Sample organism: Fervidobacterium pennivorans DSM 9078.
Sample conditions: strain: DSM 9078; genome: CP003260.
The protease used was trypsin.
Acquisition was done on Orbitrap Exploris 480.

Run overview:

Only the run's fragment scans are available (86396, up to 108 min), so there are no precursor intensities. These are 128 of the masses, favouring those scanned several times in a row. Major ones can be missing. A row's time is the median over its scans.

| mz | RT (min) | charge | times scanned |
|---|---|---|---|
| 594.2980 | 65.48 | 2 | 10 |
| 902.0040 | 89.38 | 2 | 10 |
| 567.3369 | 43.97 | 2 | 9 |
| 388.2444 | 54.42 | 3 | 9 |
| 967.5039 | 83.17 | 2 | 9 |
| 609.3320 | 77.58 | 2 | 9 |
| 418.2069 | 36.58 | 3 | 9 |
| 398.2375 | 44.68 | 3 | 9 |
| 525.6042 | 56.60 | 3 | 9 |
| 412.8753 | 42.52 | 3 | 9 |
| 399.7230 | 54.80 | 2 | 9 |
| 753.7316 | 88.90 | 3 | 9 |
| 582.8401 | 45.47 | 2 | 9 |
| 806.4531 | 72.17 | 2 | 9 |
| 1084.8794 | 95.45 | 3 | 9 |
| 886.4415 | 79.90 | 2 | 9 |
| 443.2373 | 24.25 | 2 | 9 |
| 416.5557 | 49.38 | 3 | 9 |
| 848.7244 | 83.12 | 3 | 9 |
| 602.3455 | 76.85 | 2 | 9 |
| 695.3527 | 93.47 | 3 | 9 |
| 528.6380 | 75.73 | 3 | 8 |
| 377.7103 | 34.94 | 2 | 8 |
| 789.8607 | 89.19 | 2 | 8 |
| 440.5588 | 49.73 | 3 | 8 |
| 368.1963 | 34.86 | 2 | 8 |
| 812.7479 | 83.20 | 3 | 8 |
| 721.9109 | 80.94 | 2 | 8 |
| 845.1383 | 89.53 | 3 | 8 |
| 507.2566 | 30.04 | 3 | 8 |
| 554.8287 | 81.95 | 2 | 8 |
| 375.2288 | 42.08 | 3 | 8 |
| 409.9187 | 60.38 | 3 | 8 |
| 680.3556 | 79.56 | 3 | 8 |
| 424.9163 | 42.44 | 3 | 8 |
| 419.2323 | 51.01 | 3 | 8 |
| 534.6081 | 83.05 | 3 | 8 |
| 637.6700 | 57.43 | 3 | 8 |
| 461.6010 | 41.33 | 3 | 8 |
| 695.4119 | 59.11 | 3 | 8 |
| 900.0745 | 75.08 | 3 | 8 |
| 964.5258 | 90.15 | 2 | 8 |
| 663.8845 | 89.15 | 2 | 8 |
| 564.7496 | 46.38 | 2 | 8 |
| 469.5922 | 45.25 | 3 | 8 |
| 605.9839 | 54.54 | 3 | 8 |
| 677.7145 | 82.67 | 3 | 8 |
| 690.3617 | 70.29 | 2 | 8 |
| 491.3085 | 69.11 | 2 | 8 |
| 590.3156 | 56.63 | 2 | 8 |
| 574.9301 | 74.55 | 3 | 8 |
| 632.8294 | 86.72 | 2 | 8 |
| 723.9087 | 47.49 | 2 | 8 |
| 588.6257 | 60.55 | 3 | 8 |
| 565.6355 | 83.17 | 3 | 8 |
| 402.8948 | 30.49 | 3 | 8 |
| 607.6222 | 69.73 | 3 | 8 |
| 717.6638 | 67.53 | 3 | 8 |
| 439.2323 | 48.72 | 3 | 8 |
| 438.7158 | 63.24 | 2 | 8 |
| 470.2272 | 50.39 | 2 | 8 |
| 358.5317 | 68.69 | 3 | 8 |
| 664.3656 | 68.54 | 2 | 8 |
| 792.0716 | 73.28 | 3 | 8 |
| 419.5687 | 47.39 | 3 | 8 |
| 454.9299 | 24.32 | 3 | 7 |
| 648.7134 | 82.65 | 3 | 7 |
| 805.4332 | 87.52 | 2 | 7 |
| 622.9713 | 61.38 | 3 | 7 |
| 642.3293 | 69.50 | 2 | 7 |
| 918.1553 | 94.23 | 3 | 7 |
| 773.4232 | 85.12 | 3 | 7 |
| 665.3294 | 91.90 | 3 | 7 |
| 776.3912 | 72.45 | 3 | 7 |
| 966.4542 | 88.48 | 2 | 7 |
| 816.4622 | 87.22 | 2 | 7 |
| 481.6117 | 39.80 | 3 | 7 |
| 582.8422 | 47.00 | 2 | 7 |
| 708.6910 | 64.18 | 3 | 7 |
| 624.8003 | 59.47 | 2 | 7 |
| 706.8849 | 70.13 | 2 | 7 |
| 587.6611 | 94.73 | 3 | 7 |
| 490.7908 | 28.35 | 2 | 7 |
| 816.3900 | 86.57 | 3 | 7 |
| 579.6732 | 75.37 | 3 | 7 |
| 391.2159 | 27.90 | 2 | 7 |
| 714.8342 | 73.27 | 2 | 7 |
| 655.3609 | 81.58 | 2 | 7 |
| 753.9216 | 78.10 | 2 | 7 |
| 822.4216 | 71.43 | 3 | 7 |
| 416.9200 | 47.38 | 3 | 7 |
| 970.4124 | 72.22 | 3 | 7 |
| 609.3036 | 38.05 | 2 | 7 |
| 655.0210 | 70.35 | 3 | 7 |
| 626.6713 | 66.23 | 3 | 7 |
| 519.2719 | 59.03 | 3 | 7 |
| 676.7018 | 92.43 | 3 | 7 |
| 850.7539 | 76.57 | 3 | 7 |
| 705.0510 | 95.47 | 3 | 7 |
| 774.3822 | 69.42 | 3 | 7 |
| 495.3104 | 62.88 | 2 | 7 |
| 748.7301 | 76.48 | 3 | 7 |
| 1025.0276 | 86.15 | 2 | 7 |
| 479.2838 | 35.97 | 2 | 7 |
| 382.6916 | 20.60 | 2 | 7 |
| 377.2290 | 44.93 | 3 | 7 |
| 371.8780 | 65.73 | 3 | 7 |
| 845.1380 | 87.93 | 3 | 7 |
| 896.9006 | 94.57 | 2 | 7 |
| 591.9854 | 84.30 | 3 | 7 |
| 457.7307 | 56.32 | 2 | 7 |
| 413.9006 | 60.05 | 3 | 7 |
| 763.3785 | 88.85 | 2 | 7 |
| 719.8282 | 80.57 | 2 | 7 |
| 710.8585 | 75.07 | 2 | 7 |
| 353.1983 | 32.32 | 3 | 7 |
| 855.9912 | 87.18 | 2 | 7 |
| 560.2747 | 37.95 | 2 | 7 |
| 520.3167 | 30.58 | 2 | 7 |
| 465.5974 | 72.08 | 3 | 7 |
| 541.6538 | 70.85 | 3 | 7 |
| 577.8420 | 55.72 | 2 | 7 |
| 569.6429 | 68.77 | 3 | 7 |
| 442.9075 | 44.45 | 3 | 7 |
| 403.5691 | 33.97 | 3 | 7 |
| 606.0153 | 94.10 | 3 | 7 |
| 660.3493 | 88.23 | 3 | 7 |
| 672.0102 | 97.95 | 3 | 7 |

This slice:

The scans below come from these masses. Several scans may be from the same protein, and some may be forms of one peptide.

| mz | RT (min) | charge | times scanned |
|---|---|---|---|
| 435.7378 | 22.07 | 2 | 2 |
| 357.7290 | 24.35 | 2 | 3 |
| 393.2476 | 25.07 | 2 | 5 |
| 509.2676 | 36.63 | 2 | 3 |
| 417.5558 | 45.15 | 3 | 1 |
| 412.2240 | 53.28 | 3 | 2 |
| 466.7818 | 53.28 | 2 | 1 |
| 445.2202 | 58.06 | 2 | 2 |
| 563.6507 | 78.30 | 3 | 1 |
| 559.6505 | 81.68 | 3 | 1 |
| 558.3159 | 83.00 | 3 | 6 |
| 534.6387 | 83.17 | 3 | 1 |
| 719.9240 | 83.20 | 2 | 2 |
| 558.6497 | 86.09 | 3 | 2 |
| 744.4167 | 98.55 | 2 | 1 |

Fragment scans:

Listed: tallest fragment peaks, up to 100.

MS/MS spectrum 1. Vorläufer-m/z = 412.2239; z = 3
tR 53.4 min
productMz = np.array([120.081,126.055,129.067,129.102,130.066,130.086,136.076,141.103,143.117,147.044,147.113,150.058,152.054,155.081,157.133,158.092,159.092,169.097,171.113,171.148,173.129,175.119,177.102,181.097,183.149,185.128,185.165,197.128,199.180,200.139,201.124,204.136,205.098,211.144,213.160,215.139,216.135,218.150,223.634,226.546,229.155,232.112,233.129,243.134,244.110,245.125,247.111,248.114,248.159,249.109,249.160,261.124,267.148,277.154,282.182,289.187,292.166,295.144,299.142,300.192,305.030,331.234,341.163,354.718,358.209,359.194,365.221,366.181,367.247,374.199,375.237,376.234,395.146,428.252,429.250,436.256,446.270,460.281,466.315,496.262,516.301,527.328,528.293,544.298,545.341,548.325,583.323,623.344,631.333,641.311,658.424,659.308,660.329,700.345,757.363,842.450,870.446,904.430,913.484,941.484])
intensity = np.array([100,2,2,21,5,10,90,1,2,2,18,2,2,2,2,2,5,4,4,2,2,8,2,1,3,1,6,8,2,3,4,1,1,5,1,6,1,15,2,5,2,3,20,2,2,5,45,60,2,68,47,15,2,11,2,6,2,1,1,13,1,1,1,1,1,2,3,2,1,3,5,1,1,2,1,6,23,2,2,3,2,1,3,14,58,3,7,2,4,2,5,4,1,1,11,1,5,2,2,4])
Possible peptides:
- FGERWVEIAK (confidence 0.99)
Source protein: Serine-pyruvate aminotransferase/archaeal aspartate aminotransferase (Ferpe_0342, H9UAE0)
Annotation: 120.081 imm. F, 129.102 y1-H2O, 147.113 y1, 218.150 y2, 544.298 y9 2+, 130.086 y1-NH3, 159.092 imm. W, 201.124 y2-NH3, 200.139 y2-H2O, 904.430 b7, 177.102 a2, 460.281 y4, 331.234 y3, 205.098 b2

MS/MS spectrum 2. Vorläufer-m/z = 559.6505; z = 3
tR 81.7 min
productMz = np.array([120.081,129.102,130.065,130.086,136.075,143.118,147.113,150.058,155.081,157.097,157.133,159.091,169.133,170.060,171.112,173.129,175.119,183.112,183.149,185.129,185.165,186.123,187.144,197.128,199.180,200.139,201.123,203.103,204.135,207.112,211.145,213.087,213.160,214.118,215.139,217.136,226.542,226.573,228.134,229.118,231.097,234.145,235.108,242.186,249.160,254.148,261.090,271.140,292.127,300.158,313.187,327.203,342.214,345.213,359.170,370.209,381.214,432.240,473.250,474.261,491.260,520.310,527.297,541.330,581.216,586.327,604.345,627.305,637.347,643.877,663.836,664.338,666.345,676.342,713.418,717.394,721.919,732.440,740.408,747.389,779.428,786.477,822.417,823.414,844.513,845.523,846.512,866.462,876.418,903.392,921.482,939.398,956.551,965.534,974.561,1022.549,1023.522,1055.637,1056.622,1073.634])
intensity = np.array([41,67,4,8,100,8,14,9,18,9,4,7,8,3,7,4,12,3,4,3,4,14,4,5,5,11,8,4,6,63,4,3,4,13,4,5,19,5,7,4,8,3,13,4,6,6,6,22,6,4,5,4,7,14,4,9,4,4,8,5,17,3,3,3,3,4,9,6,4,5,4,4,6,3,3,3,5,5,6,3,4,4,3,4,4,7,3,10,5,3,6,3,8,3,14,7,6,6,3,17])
Possible peptides:
- AYGVNVVEIKLPW[+3.9949]GK (confidence 0.90)
Source protein: Serine-pyruvate aminotransferase/archaeal aspartate aminotransferase (Ferpe_0342, H9UAE0)
Annotation: 136.075 imm. Y, 129.102 y1-H2O, 207.112 a2, 271.140 int(GVN), 1073.634 y9, 491.260 y4, 186.123 y2-H2O, 974.561 y8, 147.113 y1, 235.108 b2, 370.209 int(GVNV), 604.345 y5, 130.086 y1-NH3, 473.250 y4-H2O, 956.551 y8-H2O, 845.523 y7, 159.091 imm. W, 292.127 b3, 204.135 y2, 721.919 y13 2+, 313.187 int(VNV), 732.440 y6, 643.877 y11 2+

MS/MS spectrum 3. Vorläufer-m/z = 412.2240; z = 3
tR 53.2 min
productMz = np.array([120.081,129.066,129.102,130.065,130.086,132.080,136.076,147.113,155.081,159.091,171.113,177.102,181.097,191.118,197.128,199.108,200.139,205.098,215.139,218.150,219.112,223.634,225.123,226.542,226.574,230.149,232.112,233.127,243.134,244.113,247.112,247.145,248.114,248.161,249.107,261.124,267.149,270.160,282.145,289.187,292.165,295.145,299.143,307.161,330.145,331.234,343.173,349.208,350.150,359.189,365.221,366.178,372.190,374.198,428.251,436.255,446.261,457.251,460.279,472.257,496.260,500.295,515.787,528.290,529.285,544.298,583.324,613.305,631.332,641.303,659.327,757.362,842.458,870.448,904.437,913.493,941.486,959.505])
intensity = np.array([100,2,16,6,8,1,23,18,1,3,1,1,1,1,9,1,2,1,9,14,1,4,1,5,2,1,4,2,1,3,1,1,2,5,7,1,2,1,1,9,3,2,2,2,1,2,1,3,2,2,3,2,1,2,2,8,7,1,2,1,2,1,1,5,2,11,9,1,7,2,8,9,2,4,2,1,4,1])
Same precursor as scan 1 and at about the same time. Recurring here: scan 1's b2, b7, y1, y2, y3, y4 and y9 2+.
Possible peptides:
- FGERWVEIAK (confidence 0.99)
Source protein: Serine-pyruvate aminotransferase/archaeal aspartate aminotransferase (Ferpe_0342, H9UAE0)
Annotation: 120.081 imm. F, 147.113 y1, 129.102 y1-H2O, 218.150 y2, 544.298 y9 2+, 215.139 int(EI-CO), 130.086 y1-NH3, 159.091 imm. W, 200.139 y2-H2O, 904.437 b7, 331.234 y3, 460.279 y4, 243.134 int(EI), 225.123 int(EI-H2O), 515.787 y8 2+, 177.102 a2, 343.173 int(GER), 205.098 b2

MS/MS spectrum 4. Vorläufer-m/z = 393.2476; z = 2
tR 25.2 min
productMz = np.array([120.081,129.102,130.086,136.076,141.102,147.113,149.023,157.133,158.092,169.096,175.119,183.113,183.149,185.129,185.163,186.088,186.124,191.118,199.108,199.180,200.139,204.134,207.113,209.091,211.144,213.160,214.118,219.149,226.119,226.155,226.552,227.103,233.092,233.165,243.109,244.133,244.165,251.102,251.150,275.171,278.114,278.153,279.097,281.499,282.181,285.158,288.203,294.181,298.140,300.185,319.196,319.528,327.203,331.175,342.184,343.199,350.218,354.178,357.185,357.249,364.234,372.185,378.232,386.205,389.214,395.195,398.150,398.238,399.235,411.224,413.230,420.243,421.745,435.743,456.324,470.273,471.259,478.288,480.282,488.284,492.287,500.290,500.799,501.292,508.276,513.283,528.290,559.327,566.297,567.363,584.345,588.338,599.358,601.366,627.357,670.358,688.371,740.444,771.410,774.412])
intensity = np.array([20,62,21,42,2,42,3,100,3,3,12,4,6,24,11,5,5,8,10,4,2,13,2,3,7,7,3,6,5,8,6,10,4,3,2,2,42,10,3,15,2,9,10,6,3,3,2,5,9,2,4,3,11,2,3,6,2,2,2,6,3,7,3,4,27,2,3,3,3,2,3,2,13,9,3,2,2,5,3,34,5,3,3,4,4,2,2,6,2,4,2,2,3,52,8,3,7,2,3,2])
Possible peptides:
- AIIVNAGK (confidence 0.99)
Source protein: Serine-pyruvate aminotransferase/archaeal aspartate aminotransferase (Ferpe_0342, H9UAE0)
Annotation: 157.133 a2, 129.102 y1-H2O, 601.366 y6, 147.113 y1, 488.284 y5, 389.214 y4, 185.129 b2, 130.086 y1-NH3, 275.171 y3, 204.134 y2, 327.203 int(IVN), 372.185 y4-NH3, 186.124 y2-H2O, 398.238 int(IVNA), 285.158 int(VNA), 584.345 y6-NH3, 471.259 y5-NH3, 243.109 int(NAG)

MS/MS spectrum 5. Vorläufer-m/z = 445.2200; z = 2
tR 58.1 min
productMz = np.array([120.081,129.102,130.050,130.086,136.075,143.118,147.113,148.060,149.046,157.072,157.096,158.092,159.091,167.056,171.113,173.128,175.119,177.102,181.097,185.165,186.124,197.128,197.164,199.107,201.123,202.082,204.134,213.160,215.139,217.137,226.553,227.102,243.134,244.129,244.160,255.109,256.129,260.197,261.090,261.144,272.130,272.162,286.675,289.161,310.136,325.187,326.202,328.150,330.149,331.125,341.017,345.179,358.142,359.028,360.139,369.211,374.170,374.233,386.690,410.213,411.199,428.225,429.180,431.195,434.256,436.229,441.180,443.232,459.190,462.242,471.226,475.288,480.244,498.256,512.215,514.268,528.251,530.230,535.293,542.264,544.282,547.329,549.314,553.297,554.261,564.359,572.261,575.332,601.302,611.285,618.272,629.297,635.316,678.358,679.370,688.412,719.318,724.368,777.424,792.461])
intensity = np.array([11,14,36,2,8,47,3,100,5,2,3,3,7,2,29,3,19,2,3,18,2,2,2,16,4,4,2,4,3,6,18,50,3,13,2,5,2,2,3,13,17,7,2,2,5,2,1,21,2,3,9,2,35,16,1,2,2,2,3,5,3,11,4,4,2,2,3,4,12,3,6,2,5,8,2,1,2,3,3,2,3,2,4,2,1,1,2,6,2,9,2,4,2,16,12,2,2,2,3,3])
Possible peptides:
- AVTPEMIE (confidence 0.98)
Source protein: Serine-pyruvate aminotransferase/archaeal aspartate aminotransferase (Ferpe_0342, H9UAE0)
Annotation: 148.060 y1, 143.118 a2, 130.050 y1-H2O, 358.142 int(PEM), 171.113 b2, 328.150 int(TPE), 261.144 y2, 459.190 int(TPEM), 611.285 b6-H2O, 498.256 b5, 272.162 b3, 471.226 int(PEMI), 480.244 b5-H2O, 629.297 b6, 243.134 y2-H2O, 369.211 b4, 601.302 a6, 618.272 y5, 719.318 y6, 724.368 b7-H2O, 374.170 y3-H2O

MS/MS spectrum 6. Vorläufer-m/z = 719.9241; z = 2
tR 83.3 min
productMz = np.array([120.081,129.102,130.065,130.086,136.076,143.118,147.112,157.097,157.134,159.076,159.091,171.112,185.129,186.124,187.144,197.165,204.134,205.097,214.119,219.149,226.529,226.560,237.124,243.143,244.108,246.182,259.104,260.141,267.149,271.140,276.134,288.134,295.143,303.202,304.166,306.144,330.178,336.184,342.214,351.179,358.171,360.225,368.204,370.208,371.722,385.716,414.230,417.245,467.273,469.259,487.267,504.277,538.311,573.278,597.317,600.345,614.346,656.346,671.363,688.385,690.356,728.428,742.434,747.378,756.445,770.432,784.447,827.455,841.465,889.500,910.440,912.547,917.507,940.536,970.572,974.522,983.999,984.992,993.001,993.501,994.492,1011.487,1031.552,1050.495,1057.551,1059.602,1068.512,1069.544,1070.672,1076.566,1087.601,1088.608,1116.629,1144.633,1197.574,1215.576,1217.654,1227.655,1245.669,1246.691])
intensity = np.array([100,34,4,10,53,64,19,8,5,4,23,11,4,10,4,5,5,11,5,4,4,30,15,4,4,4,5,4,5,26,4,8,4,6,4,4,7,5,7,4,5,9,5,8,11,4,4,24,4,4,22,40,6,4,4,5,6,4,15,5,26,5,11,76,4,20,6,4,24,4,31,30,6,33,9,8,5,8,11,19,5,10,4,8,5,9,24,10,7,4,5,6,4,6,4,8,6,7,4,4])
Possible peptides:
- GVNVVEIKLPWGK (confidence 0.85)
Source protein: Serine-pyruvate aminotransferase/archaeal aspartate aminotransferase (Ferpe_0342, H9UAE0)
Annotation: 129.102 a2, 271.140 b3, 159.091 imm. W, 487.267 y4, 147.112 y1, 130.086 y1-NH3, 186.124 y2-H2O, 970.572 y8, 157.097 b2, 370.208 b4, 342.214 a4, 204.134 y2, 600.345 y5, 243.143 a3

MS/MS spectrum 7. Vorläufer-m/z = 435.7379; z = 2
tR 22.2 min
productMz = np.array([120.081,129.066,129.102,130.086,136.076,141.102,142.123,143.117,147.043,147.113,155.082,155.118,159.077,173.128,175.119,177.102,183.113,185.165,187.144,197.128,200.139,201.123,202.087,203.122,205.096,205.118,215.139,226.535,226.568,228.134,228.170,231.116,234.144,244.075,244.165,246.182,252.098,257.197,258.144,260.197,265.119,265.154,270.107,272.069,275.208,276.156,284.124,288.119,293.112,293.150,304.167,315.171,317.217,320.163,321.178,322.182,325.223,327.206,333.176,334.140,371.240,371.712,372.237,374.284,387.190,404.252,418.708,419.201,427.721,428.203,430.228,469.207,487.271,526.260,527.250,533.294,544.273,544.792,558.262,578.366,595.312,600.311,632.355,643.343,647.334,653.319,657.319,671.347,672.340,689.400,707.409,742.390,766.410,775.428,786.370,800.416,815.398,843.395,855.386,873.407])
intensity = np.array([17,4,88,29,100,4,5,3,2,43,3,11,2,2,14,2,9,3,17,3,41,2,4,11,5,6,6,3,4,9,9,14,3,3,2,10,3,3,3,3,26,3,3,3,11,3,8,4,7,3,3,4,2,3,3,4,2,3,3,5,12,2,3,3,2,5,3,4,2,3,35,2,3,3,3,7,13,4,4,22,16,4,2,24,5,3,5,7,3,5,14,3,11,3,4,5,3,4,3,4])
Possible peptides:
- NLVNPGEK (confidence 0.99)
Source protein: Serine-pyruvate aminotransferase/archaeal aspartate aminotransferase (Ferpe_0342, H9UAE0)
Annotation: 129.102 y1-H2O, 147.113 y1, 200.139 a2, 430.228 y4, 130.086 y1-NH3, 643.343 y6, 544.273 y5, 228.134 b2, 284.124 int(PGE), 327.206 b3, 276.156 y2, 333.176 y3, 527.250 y5-NH3, 526.260 y5-H2O, 258.144 y2-H2O

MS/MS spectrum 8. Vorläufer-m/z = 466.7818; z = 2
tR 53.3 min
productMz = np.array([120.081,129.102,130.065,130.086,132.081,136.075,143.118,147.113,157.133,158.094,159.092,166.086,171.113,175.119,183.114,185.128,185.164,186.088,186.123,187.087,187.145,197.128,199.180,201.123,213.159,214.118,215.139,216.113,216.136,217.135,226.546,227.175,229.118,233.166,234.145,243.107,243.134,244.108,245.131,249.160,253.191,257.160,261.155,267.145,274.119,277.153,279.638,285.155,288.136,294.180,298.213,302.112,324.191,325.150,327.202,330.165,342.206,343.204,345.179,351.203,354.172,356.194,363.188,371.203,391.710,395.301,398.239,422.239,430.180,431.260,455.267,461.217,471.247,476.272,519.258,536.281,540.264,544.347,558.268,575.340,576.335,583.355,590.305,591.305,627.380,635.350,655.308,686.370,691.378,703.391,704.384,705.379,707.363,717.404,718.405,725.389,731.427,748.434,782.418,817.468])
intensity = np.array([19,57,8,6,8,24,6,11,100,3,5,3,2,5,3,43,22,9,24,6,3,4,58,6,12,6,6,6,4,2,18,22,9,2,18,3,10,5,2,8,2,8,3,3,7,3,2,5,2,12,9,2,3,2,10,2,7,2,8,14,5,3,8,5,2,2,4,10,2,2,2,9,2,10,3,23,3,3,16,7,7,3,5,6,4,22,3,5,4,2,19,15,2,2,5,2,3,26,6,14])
Compared with scan 4, the neutral mass is about 147.07 Da heavier. Shared peaks include that scan's b2. Shifted by that mass: that scan's y1 to 294.180 (y2 here), y2 to 351.203 (y3 here), y3 to 422.239 (y4 here), y4 to 536.281 (y5 here), y5 to 635.350 (y6 here).
Possible peptides:
- AIIVNAGKF (confidence 0.99)
Source protein: Serine-pyruvate aminotransferase/archaeal aspartate aminotransferase (Ferpe_0342, H9UAE0)
Annotation: 157.133 a2, 185.128 b2, 748.434 y7, 536.281 y5, 635.350 y6, 120.081 imm. F, 351.203 y3, 294.180 y2, 422.239 y4, 327.202 int(IVN), 298.213 b3, 257.160 int(AGK), 371.203 int(NAGK), 285.155 int(VNA), 398.239 int(IVNA), 243.107 int(NAG), 519.258 y5-NH3, 166.086 y1, 277.153 y2-NH3, 431.260 y8 2+

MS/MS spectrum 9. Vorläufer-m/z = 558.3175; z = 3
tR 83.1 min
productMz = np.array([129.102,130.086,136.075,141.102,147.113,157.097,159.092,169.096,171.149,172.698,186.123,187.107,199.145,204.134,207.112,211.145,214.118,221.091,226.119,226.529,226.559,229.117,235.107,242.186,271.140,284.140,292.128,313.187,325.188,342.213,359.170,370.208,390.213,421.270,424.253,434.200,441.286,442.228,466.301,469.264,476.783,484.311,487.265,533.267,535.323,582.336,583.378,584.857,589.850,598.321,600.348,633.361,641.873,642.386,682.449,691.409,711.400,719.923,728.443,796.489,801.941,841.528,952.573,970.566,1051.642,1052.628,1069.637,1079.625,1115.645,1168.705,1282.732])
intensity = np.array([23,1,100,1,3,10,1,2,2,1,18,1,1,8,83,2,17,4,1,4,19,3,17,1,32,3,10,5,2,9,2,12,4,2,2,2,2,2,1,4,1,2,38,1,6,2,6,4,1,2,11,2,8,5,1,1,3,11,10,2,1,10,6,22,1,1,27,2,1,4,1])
Relative to scan 2, this peptide measures about 4.00 Da lighter. The peaks in common include that scan's b2, b3, y1 and y2. Shifted by that mass: that scan's y4 to 487.265, y5 to 600.348, y6 to 728.443, y7 to 841.528, y8 to 970.566.
Possible peptides:
- AYGVNVVEIKLPWGK (confidence 0.99)
Source protein: Serine-pyruvate aminotransferase/archaeal aspartate aminotransferase (Ferpe_0342, H9UAE0)
Annotation: 136.075 imm. Y, 207.112 a2, 487.265 y4, 271.140 int(GVN), 1069.637 y9, 129.102 y1-H2O, 970.566 y8, 186.123 y2-H2O, 235.107 b2, 214.118 int(VN), 370.208 int(GVNV), 600.348 y5, 719.923 y13 2+, 728.443 y6, 292.128 b3, 157.097 int(GV), 841.528 y7, 204.134 y2, 641.873 y11 2+, 535.323 y9 2+, 313.187 int(VNV), 221.091 int(YG), 1168.705 y10, 390.213 y3, 584.857 y10 2+, 284.140 int(PW), 229.117 int(VE), 147.113 y1, 711.400 y13-NH3 2+, 484.311 int(EIKL), 442.228 int(NVVE), 421.270 y7 2+, 434.200 int(YGVN), 633.361 b12-H2O 2+, 171.149 int(VV-CO), 211.145 int(LP), 476.783 y8-H2O 2+, 1282.732 y11, 187.107 y2-NH3, 199.145 int(VV), 691.409 y12 2+, 159.092 imm. W, 242.186 int(IK), 130.086 y1-NH3

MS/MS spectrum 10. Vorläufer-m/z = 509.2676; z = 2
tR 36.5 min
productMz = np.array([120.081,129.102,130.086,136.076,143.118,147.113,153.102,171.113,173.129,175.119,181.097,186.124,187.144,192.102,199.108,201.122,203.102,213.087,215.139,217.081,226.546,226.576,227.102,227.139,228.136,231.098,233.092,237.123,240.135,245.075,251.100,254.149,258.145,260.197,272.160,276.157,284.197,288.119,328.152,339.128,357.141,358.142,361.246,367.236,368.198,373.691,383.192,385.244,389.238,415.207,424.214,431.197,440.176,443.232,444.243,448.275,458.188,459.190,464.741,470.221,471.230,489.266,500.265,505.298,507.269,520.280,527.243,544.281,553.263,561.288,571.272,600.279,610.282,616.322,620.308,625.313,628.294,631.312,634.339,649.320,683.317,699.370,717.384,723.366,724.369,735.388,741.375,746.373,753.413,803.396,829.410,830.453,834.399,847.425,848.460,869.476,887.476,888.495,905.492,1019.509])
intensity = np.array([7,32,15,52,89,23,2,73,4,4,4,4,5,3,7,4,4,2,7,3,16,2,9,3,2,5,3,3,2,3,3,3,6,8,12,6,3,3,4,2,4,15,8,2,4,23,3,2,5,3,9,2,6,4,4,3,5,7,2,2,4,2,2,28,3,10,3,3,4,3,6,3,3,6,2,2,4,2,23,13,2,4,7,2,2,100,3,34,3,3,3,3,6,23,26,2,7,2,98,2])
Against scan 5, the neutral mass is about 128.10 Da heavier. Recurring here: scan 5's b2 and b3. Moved by the same mass: that scan's y1 to 276.157 (y2 here), y2 to 389.238 (y3 here), y5 to 746.373 (y6 here), y6 to 847.425 (y7 here).
Possible peptides:
- AVTPEMIEK (confidence 0.99)
Source protein: Serine-pyruvate aminotransferase/archaeal aspartate aminotransferase (Ferpe_0342, H9UAE0)
Annotation: 143.118 a2, 171.113 b2, 746.373 y6, 129.102 y1-H2O, 147.113 y1, 373.691 y6 2+, 847.425 y7, 358.142 int(PEM), 130.086 y1-NH3, 649.320 y5, 272.160 b3, 520.280 y4, 424.214 y7 2+, 459.190 int(TPEM), 258.145 y2-H2O, 276.157 y2, 389.238 y3, 471.230 int(PEMI), 328.152 int(TPE), 415.207 y7-H2O 2+, 254.149 b3-H2O, 829.410 y7-H2O, 724.369 b7-H2O, 153.102 b2-H2O, 464.741 y8-H2O 2+, 631.312 y5-H2O, 500.265 parent-H2O 2+
Probable co-eluting peptide: IGITEGSTIK, 2+, precursor 509.79. Ions: 260.197 y2, 284.197 b3, 361.246 y3, 385.244 b4, 448.275 y4, 505.298 y5, 634.339 y6, 735.388 y7, 905.492 y9

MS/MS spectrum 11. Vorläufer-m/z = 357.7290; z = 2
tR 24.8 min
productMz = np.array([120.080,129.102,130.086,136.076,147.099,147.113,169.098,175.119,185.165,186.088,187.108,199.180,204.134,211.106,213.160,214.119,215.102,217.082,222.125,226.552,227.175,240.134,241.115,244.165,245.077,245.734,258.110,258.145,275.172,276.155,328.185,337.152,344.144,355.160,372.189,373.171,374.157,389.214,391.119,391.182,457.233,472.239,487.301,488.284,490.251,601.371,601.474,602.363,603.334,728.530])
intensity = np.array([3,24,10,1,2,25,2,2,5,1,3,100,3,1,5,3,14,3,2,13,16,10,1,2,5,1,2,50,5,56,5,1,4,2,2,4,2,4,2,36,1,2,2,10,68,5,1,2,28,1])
Relative to scan 4, this peptide measures about 71.04 Da lighter. The peaks in common include that scan's y1, y2, y3, y4, y5 and y6.
Possible peptides:
- IIVNAGK (confidence 0.99)
Source protein: Serine-pyruvate aminotransferase/archaeal aspartate aminotransferase (Ferpe_0342, H9UAE0)
Annotation: 199.180 a2, 258.145 y3-NH3, 147.113 y1, 129.102 y1-H2O, 227.175 b2, 488.284 y5, 130.086 y1-NH3, 601.371 y6, 275.172 y3, 185.165 int(IV-CO), 213.160 int(IV), 389.214 y4, 187.108 y2-NH3, 204.134 y2, 214.119 int(VN), 372.189 y4-NH3, 186.088 int(NA)

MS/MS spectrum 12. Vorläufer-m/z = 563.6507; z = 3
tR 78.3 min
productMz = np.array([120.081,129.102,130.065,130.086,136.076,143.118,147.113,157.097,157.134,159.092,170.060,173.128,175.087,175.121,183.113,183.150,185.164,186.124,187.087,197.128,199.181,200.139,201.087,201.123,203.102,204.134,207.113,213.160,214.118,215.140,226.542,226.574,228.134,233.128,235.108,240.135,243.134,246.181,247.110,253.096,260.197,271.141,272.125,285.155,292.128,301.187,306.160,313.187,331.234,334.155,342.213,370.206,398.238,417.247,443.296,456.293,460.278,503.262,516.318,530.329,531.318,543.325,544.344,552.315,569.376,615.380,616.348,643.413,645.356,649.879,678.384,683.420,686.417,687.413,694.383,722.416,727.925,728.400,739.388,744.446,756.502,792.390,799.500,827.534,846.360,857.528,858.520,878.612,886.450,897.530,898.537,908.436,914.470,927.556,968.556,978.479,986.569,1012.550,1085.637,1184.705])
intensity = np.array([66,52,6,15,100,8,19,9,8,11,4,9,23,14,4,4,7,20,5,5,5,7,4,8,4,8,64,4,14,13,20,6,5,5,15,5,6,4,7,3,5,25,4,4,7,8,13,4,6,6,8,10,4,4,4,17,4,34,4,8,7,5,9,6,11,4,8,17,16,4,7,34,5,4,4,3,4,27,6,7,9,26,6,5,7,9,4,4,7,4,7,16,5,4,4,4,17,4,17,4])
Compared with scan 9, this peptide measures about 16.00 Da heavier. Shared peaks include scan 9's b2, b3, y1 and y2. Shifted by that mass: scan 9's y4 to 503.262, y5 to 616.348, y6 to 744.446, y7 to 857.528, y8 to 986.569.
Possible peptides:
- AYGVNVVEIKLPW[+15.9949]GK (confidence 0.70)
Source protein: Serine-pyruvate aminotransferase/archaeal aspartate aminotransferase (Ferpe_0342, H9UAE0), if the peptide is right
Annotation: 136.076 imm. Y, 207.113 a2, 129.102 y1-H2O, 503.262 y4, 271.141 int(GVN), 186.124 y2-H2O, 147.113 y1, 986.569 y8, 1085.637 y9, 235.108 b2, 130.086 y1-NH3, 159.092 imm. W, 370.206 int(GVNV), 857.528 y7, 204.134 y2, 616.348 y5, 744.446 y6, 292.128 b3, 543.325 y9 2+, 727.925 y13 2+, 649.879 y11 2+, 968.556 y8-H2O, 313.187 int(VNV), 1184.705 y10

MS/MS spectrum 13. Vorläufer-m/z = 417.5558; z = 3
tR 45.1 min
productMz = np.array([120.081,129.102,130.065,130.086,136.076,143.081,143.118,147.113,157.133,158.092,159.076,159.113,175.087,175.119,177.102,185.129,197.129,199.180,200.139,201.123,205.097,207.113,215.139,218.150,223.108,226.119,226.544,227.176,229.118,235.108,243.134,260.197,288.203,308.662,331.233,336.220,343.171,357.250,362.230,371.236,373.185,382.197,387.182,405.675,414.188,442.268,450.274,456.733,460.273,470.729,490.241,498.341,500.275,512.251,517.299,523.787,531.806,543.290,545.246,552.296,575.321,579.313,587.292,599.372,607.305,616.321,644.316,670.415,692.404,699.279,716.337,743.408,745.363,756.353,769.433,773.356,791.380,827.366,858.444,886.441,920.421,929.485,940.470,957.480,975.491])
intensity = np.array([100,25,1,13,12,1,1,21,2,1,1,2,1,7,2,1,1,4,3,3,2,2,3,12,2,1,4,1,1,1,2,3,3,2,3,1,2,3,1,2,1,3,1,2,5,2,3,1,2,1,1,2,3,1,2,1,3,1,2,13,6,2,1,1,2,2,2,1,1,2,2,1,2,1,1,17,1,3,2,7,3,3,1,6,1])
Against scan 3, the neutral mass is about 16.00 Da heavier. Shared peaks include scan 3's b2, y1, y2, y3 and y4. Moved by the same mass, divided by the ion's charge: that scan's b7 to 920.421, y8 2+ to 523.787, y9 2+ to 552.296.
Possible peptides:
- FGERW[+15.9949]VEIAK (confidence 0.75)
Source protein: Serine-pyruvate aminotransferase/archaeal aspartate aminotransferase (Ferpe_0342, H9UAE0), if the peptide is right
Annotation: 120.081 imm. F, 129.102 y1-H2O, 147.113 y1, 552.296 y9 2+, 130.086 y1-NH3, 218.150 y2, 201.123 y2-NH3, 200.139 y2-H2O, 215.139 int(EI-CO), 331.233 y3, 920.421 b7, 177.102 a2, 157.133 int(IA-CO), 460.273 y4, 545.246 int(GERW[+15.9949]), 205.097 b2, 442.268 y4-H2O, 243.134 int(EI), 343.171 int(GER), 543.290 y9-H2O 2+, 523.787 y8 2+, 185.129 int(IA), 743.408 y6-H2O, 229.118 int(VE), 490.241 b4, 791.380 b6, 587.292 int(ERW[+15.9949]V)

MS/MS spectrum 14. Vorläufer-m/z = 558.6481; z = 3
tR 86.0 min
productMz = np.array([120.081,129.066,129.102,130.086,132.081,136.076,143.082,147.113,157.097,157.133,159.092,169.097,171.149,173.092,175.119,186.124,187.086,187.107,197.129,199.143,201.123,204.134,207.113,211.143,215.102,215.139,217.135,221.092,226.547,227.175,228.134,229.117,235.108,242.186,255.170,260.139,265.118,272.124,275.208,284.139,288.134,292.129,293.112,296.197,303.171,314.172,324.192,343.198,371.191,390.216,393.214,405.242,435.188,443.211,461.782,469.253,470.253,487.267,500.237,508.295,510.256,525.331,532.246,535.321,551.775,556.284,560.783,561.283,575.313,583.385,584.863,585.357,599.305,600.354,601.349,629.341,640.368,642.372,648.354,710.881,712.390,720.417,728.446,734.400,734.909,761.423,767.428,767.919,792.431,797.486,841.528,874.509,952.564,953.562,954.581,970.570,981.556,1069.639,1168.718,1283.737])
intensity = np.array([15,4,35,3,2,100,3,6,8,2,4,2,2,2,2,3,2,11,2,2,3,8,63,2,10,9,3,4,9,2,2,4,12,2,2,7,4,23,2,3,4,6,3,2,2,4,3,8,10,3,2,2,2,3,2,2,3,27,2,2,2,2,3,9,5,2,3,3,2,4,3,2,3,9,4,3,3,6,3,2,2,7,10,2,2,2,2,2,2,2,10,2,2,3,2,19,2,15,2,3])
Relative to scan 9, the neutral mass is about 0.99 Da heavier. The peaks in common include scan 9's y5, y6, y7, y8, y9, y9 2+, y10 and y10 2+. Moved by the same mass, divided by the ion's charge: that scan's y11 to 1283.737, y11 2+ to 642.372, y13 2+ to 720.417.
Possible peptides:
- AYGVN[+0.9840]VVEIKLPWGK (confidence 0.99)
Source protein: Serine-pyruvate aminotransferase/archaeal aspartate aminotransferase (Ferpe_0342, H9UAE0)
Annotation: 136.076 imm. Y, 207.113 a2, 129.102 y1-H2O, 487.267 y4, 272.124 int(GVN[+0.9840]), 970.570 y8, 1069.639 y9, 235.108 b2, 187.107 y2-NH3, 215.102 int(VN[+0.9840]), 728.446 y6, 371.191 int(GVN[+0.9840]V), 841.528 y7, 600.354 y5, 535.321 y9 2+, 204.134 y2, 157.097 int(GV), 720.417 y13 2+, 642.372 y11 2+, 147.113 y1, 292.129 b3, 229.117 int(VE), 314.172 int(VN[+0.9840]V), 221.092 int(YG), 159.092 imm. W, 130.086 y1-NH3, 284.139 int(PW), 390.216 y3, 186.124 y2-H2O, 443.211 int(N[+0.9840]VVE), 201.123 int(VE-CO), 584.863 y10 2+, 1283.737 y11, 242.186 int(IK), 469.253 y4-H2O, 435.188 int(YGVN[+0.9840]), 1168.718 y10, 171.149 int(VV-CO), 952.564 y8-H2O, 199.143 int(VV), 211.143 int(LP)

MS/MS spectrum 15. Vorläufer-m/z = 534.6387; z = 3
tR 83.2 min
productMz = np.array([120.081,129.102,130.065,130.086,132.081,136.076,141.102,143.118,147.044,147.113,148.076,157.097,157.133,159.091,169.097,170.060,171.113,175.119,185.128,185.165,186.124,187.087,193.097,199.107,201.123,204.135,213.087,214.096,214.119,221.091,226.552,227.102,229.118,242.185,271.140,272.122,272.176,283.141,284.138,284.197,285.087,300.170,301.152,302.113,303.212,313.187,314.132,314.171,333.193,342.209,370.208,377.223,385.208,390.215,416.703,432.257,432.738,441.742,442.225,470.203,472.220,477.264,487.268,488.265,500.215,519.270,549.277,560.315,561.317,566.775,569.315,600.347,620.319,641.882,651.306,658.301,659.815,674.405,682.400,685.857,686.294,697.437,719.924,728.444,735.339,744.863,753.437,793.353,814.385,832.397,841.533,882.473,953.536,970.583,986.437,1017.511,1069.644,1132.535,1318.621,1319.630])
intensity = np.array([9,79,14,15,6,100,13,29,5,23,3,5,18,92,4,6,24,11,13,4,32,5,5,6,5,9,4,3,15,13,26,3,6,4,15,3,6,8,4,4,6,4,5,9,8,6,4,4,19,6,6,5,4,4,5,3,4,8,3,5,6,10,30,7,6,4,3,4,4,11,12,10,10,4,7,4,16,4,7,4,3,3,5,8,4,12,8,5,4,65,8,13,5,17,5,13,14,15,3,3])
Compared with scan 9, this peptide measures about 71.04 Da lighter. Shared peaks include scan 9's y4, y5, y6, y7, y8, y9, y11 2+ and y13 2+. Shifted by that mass: that scan's b3 to 221.091 (b2 here).
Possible peptides:
- YGVNVVEIKLPWGK (confidence 0.99)
Source protein: Serine-pyruvate aminotransferase/archaeal aspartate aminotransferase (Ferpe_0342, H9UAE0)
Annotation: 136.076 imm. Y, 159.091 imm. W, 129.102 y1-H2O, 186.124 y2-H2O, 487.268 y4, 147.113 y1, 970.583 y8, 130.086 y1-NH3, 271.140 int(GVN), 1069.644 y9, 221.091 b2, 600.347 y5, 204.135 y2, 728.444 y6, 841.533 y7, 682.400 y12-H2O 2+, 313.187 int(VNV), 370.208 int(GVNV), 953.536 y8-NH3, 193.097 a2, 719.924 y13 2+, 641.882 y11 2+, 390.215 y3

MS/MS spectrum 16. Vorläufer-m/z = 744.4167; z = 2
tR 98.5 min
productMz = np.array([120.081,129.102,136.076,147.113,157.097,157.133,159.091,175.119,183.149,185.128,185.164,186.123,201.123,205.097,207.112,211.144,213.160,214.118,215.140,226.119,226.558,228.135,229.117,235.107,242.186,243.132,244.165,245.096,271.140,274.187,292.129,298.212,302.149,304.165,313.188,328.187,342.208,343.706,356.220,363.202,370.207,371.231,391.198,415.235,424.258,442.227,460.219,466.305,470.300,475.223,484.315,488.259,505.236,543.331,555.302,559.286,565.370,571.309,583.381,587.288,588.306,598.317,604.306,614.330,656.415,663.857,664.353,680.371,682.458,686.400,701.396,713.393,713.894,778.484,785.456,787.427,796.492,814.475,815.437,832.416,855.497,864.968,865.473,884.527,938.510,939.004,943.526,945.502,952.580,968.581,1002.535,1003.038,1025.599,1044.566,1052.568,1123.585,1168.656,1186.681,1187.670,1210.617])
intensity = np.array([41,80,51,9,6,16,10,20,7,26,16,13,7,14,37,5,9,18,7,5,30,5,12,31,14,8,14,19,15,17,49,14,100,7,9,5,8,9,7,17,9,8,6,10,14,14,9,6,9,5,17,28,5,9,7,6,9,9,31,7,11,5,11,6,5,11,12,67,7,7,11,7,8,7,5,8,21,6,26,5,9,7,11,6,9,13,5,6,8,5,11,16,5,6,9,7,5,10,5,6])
Against scan 9, the neutral mass is about 185.11 Da lighter. The peaks in common include scan 9's b2 and b3. Shifted by that mass: scan 9's y3 to 205.097 (y1 here), y4 to 302.149 (y2 here), y5 to 415.235 (y3 here), y6 to 543.331 (y4 here), y7 to 656.415 (y5 here).
Possible peptides:
- AYGVNVVEIKLPW (confidence 0.99)
Source protein: Serine-pyruvate aminotransferase/archaeal aspartate aminotransferase (Ferpe_0342, H9UAE0)
Annotation: 302.149 y2, 136.076 imm. Y, 292.129 b3, 207.112 a2, 235.107 b2, 484.315 int(EIKL), 363.202 a4, 271.140 int(GVN), 205.097 y1, 442.227 int(NVVE), 604.306 b6, 415.235 y3, 159.091 imm. W, 1186.681 b11, 470.300 int(VEIK), 543.331 y4, 313.188 int(VNV), 370.207 int(GVNV), 371.231 int(EIK), 587.288 b6-NH3, 884.527 y7, 391.198 b4, 945.502 b9, 785.456 y6, 505.236 b5, 328.187 int(VVE), 1168.656 b11-H2O, 656.415 y5, 832.416 b8

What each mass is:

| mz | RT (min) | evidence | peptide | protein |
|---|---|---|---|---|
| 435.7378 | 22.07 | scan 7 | NLVNPGEK | Serine-pyruvate aminotransferase/archaeal aspartate aminotransferase (H9UAE0) |
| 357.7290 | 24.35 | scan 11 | IIVNAGK | Serine-pyruvate aminotransferase/archaeal aspartate aminotransferase (H9UAE0) |
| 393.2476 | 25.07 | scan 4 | AIIVNAGK | Serine-pyruvate aminotransferase/archaeal aspartate aminotransferase (H9UAE0) |
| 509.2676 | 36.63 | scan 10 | AVTPEMIEK | Serine-pyruvate aminotransferase/archaeal aspartate aminotransferase (H9UAE0) |
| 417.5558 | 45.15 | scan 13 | FGERW[+15.9949]VEIAK (uncertain) | Serine-pyruvate aminotransferase/archaeal aspartate aminotransferase (H9UAE0), if the peptide is right |
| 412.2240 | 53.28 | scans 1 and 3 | FGERWVEIAK | Serine-pyruvate aminotransferase/archaeal aspartate aminotransferase (H9UAE0) |
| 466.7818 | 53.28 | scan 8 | AIIVNAGKF | Serine-pyruvate aminotransferase/archaeal aspartate aminotransferase (H9UAE0) |
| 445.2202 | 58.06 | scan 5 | AVTPEMIE | Serine-pyruvate aminotransferase/archaeal aspartate aminotransferase (H9UAE0) |
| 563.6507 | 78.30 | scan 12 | AYGVNVVEIKLPW[+15.9949]GK (uncertain) | Serine-pyruvate aminotransferase/archaeal aspartate aminotransferase (H9UAE0), if the peptide is right |
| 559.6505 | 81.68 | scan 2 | AYGVNVVEIKLPW[+3.9949]GK | Serine-pyruvate aminotransferase/archaeal aspartate aminotransferase (H9UAE0) |
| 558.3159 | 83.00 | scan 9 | AYGVNVVEIKLPWGK | Serine-pyruvate aminotransferase/archaeal aspartate aminotransferase (H9UAE0) |
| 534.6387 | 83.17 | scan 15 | YGVNVVEIKLPWGK | Serine-pyruvate aminotransferase/archaeal aspartate aminotransferase (H9UAE0) |
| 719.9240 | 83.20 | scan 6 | GVNVVEIKLPWGK | Serine-pyruvate aminotransferase/archaeal aspartate aminotransferase (H9UAE0) |
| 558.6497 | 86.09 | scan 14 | AYGVN[+0.9840]VVEIKLPWGK | Serine-pyruvate aminotransferase/archaeal aspartate aminotransferase (H9UAE0) |
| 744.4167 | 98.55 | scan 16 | AYGVNVVEIKLPW | Serine-pyruvate aminotransferase/archaeal aspartate aminotransferase (H9UAE0) |

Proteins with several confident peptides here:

- Scans 1, 2, 3, 4, 5, 6, 7, 8, 9, 10, 11, 14, 15 and 16: 11 peptides of Serine-pyruvate aminotransferase/archaeal aspartate aminotransferase (Ferpe_0342, H9UAE0). These scans cover residues 73-122 of its 380 residues. Scans 12 and 13 may belong here too.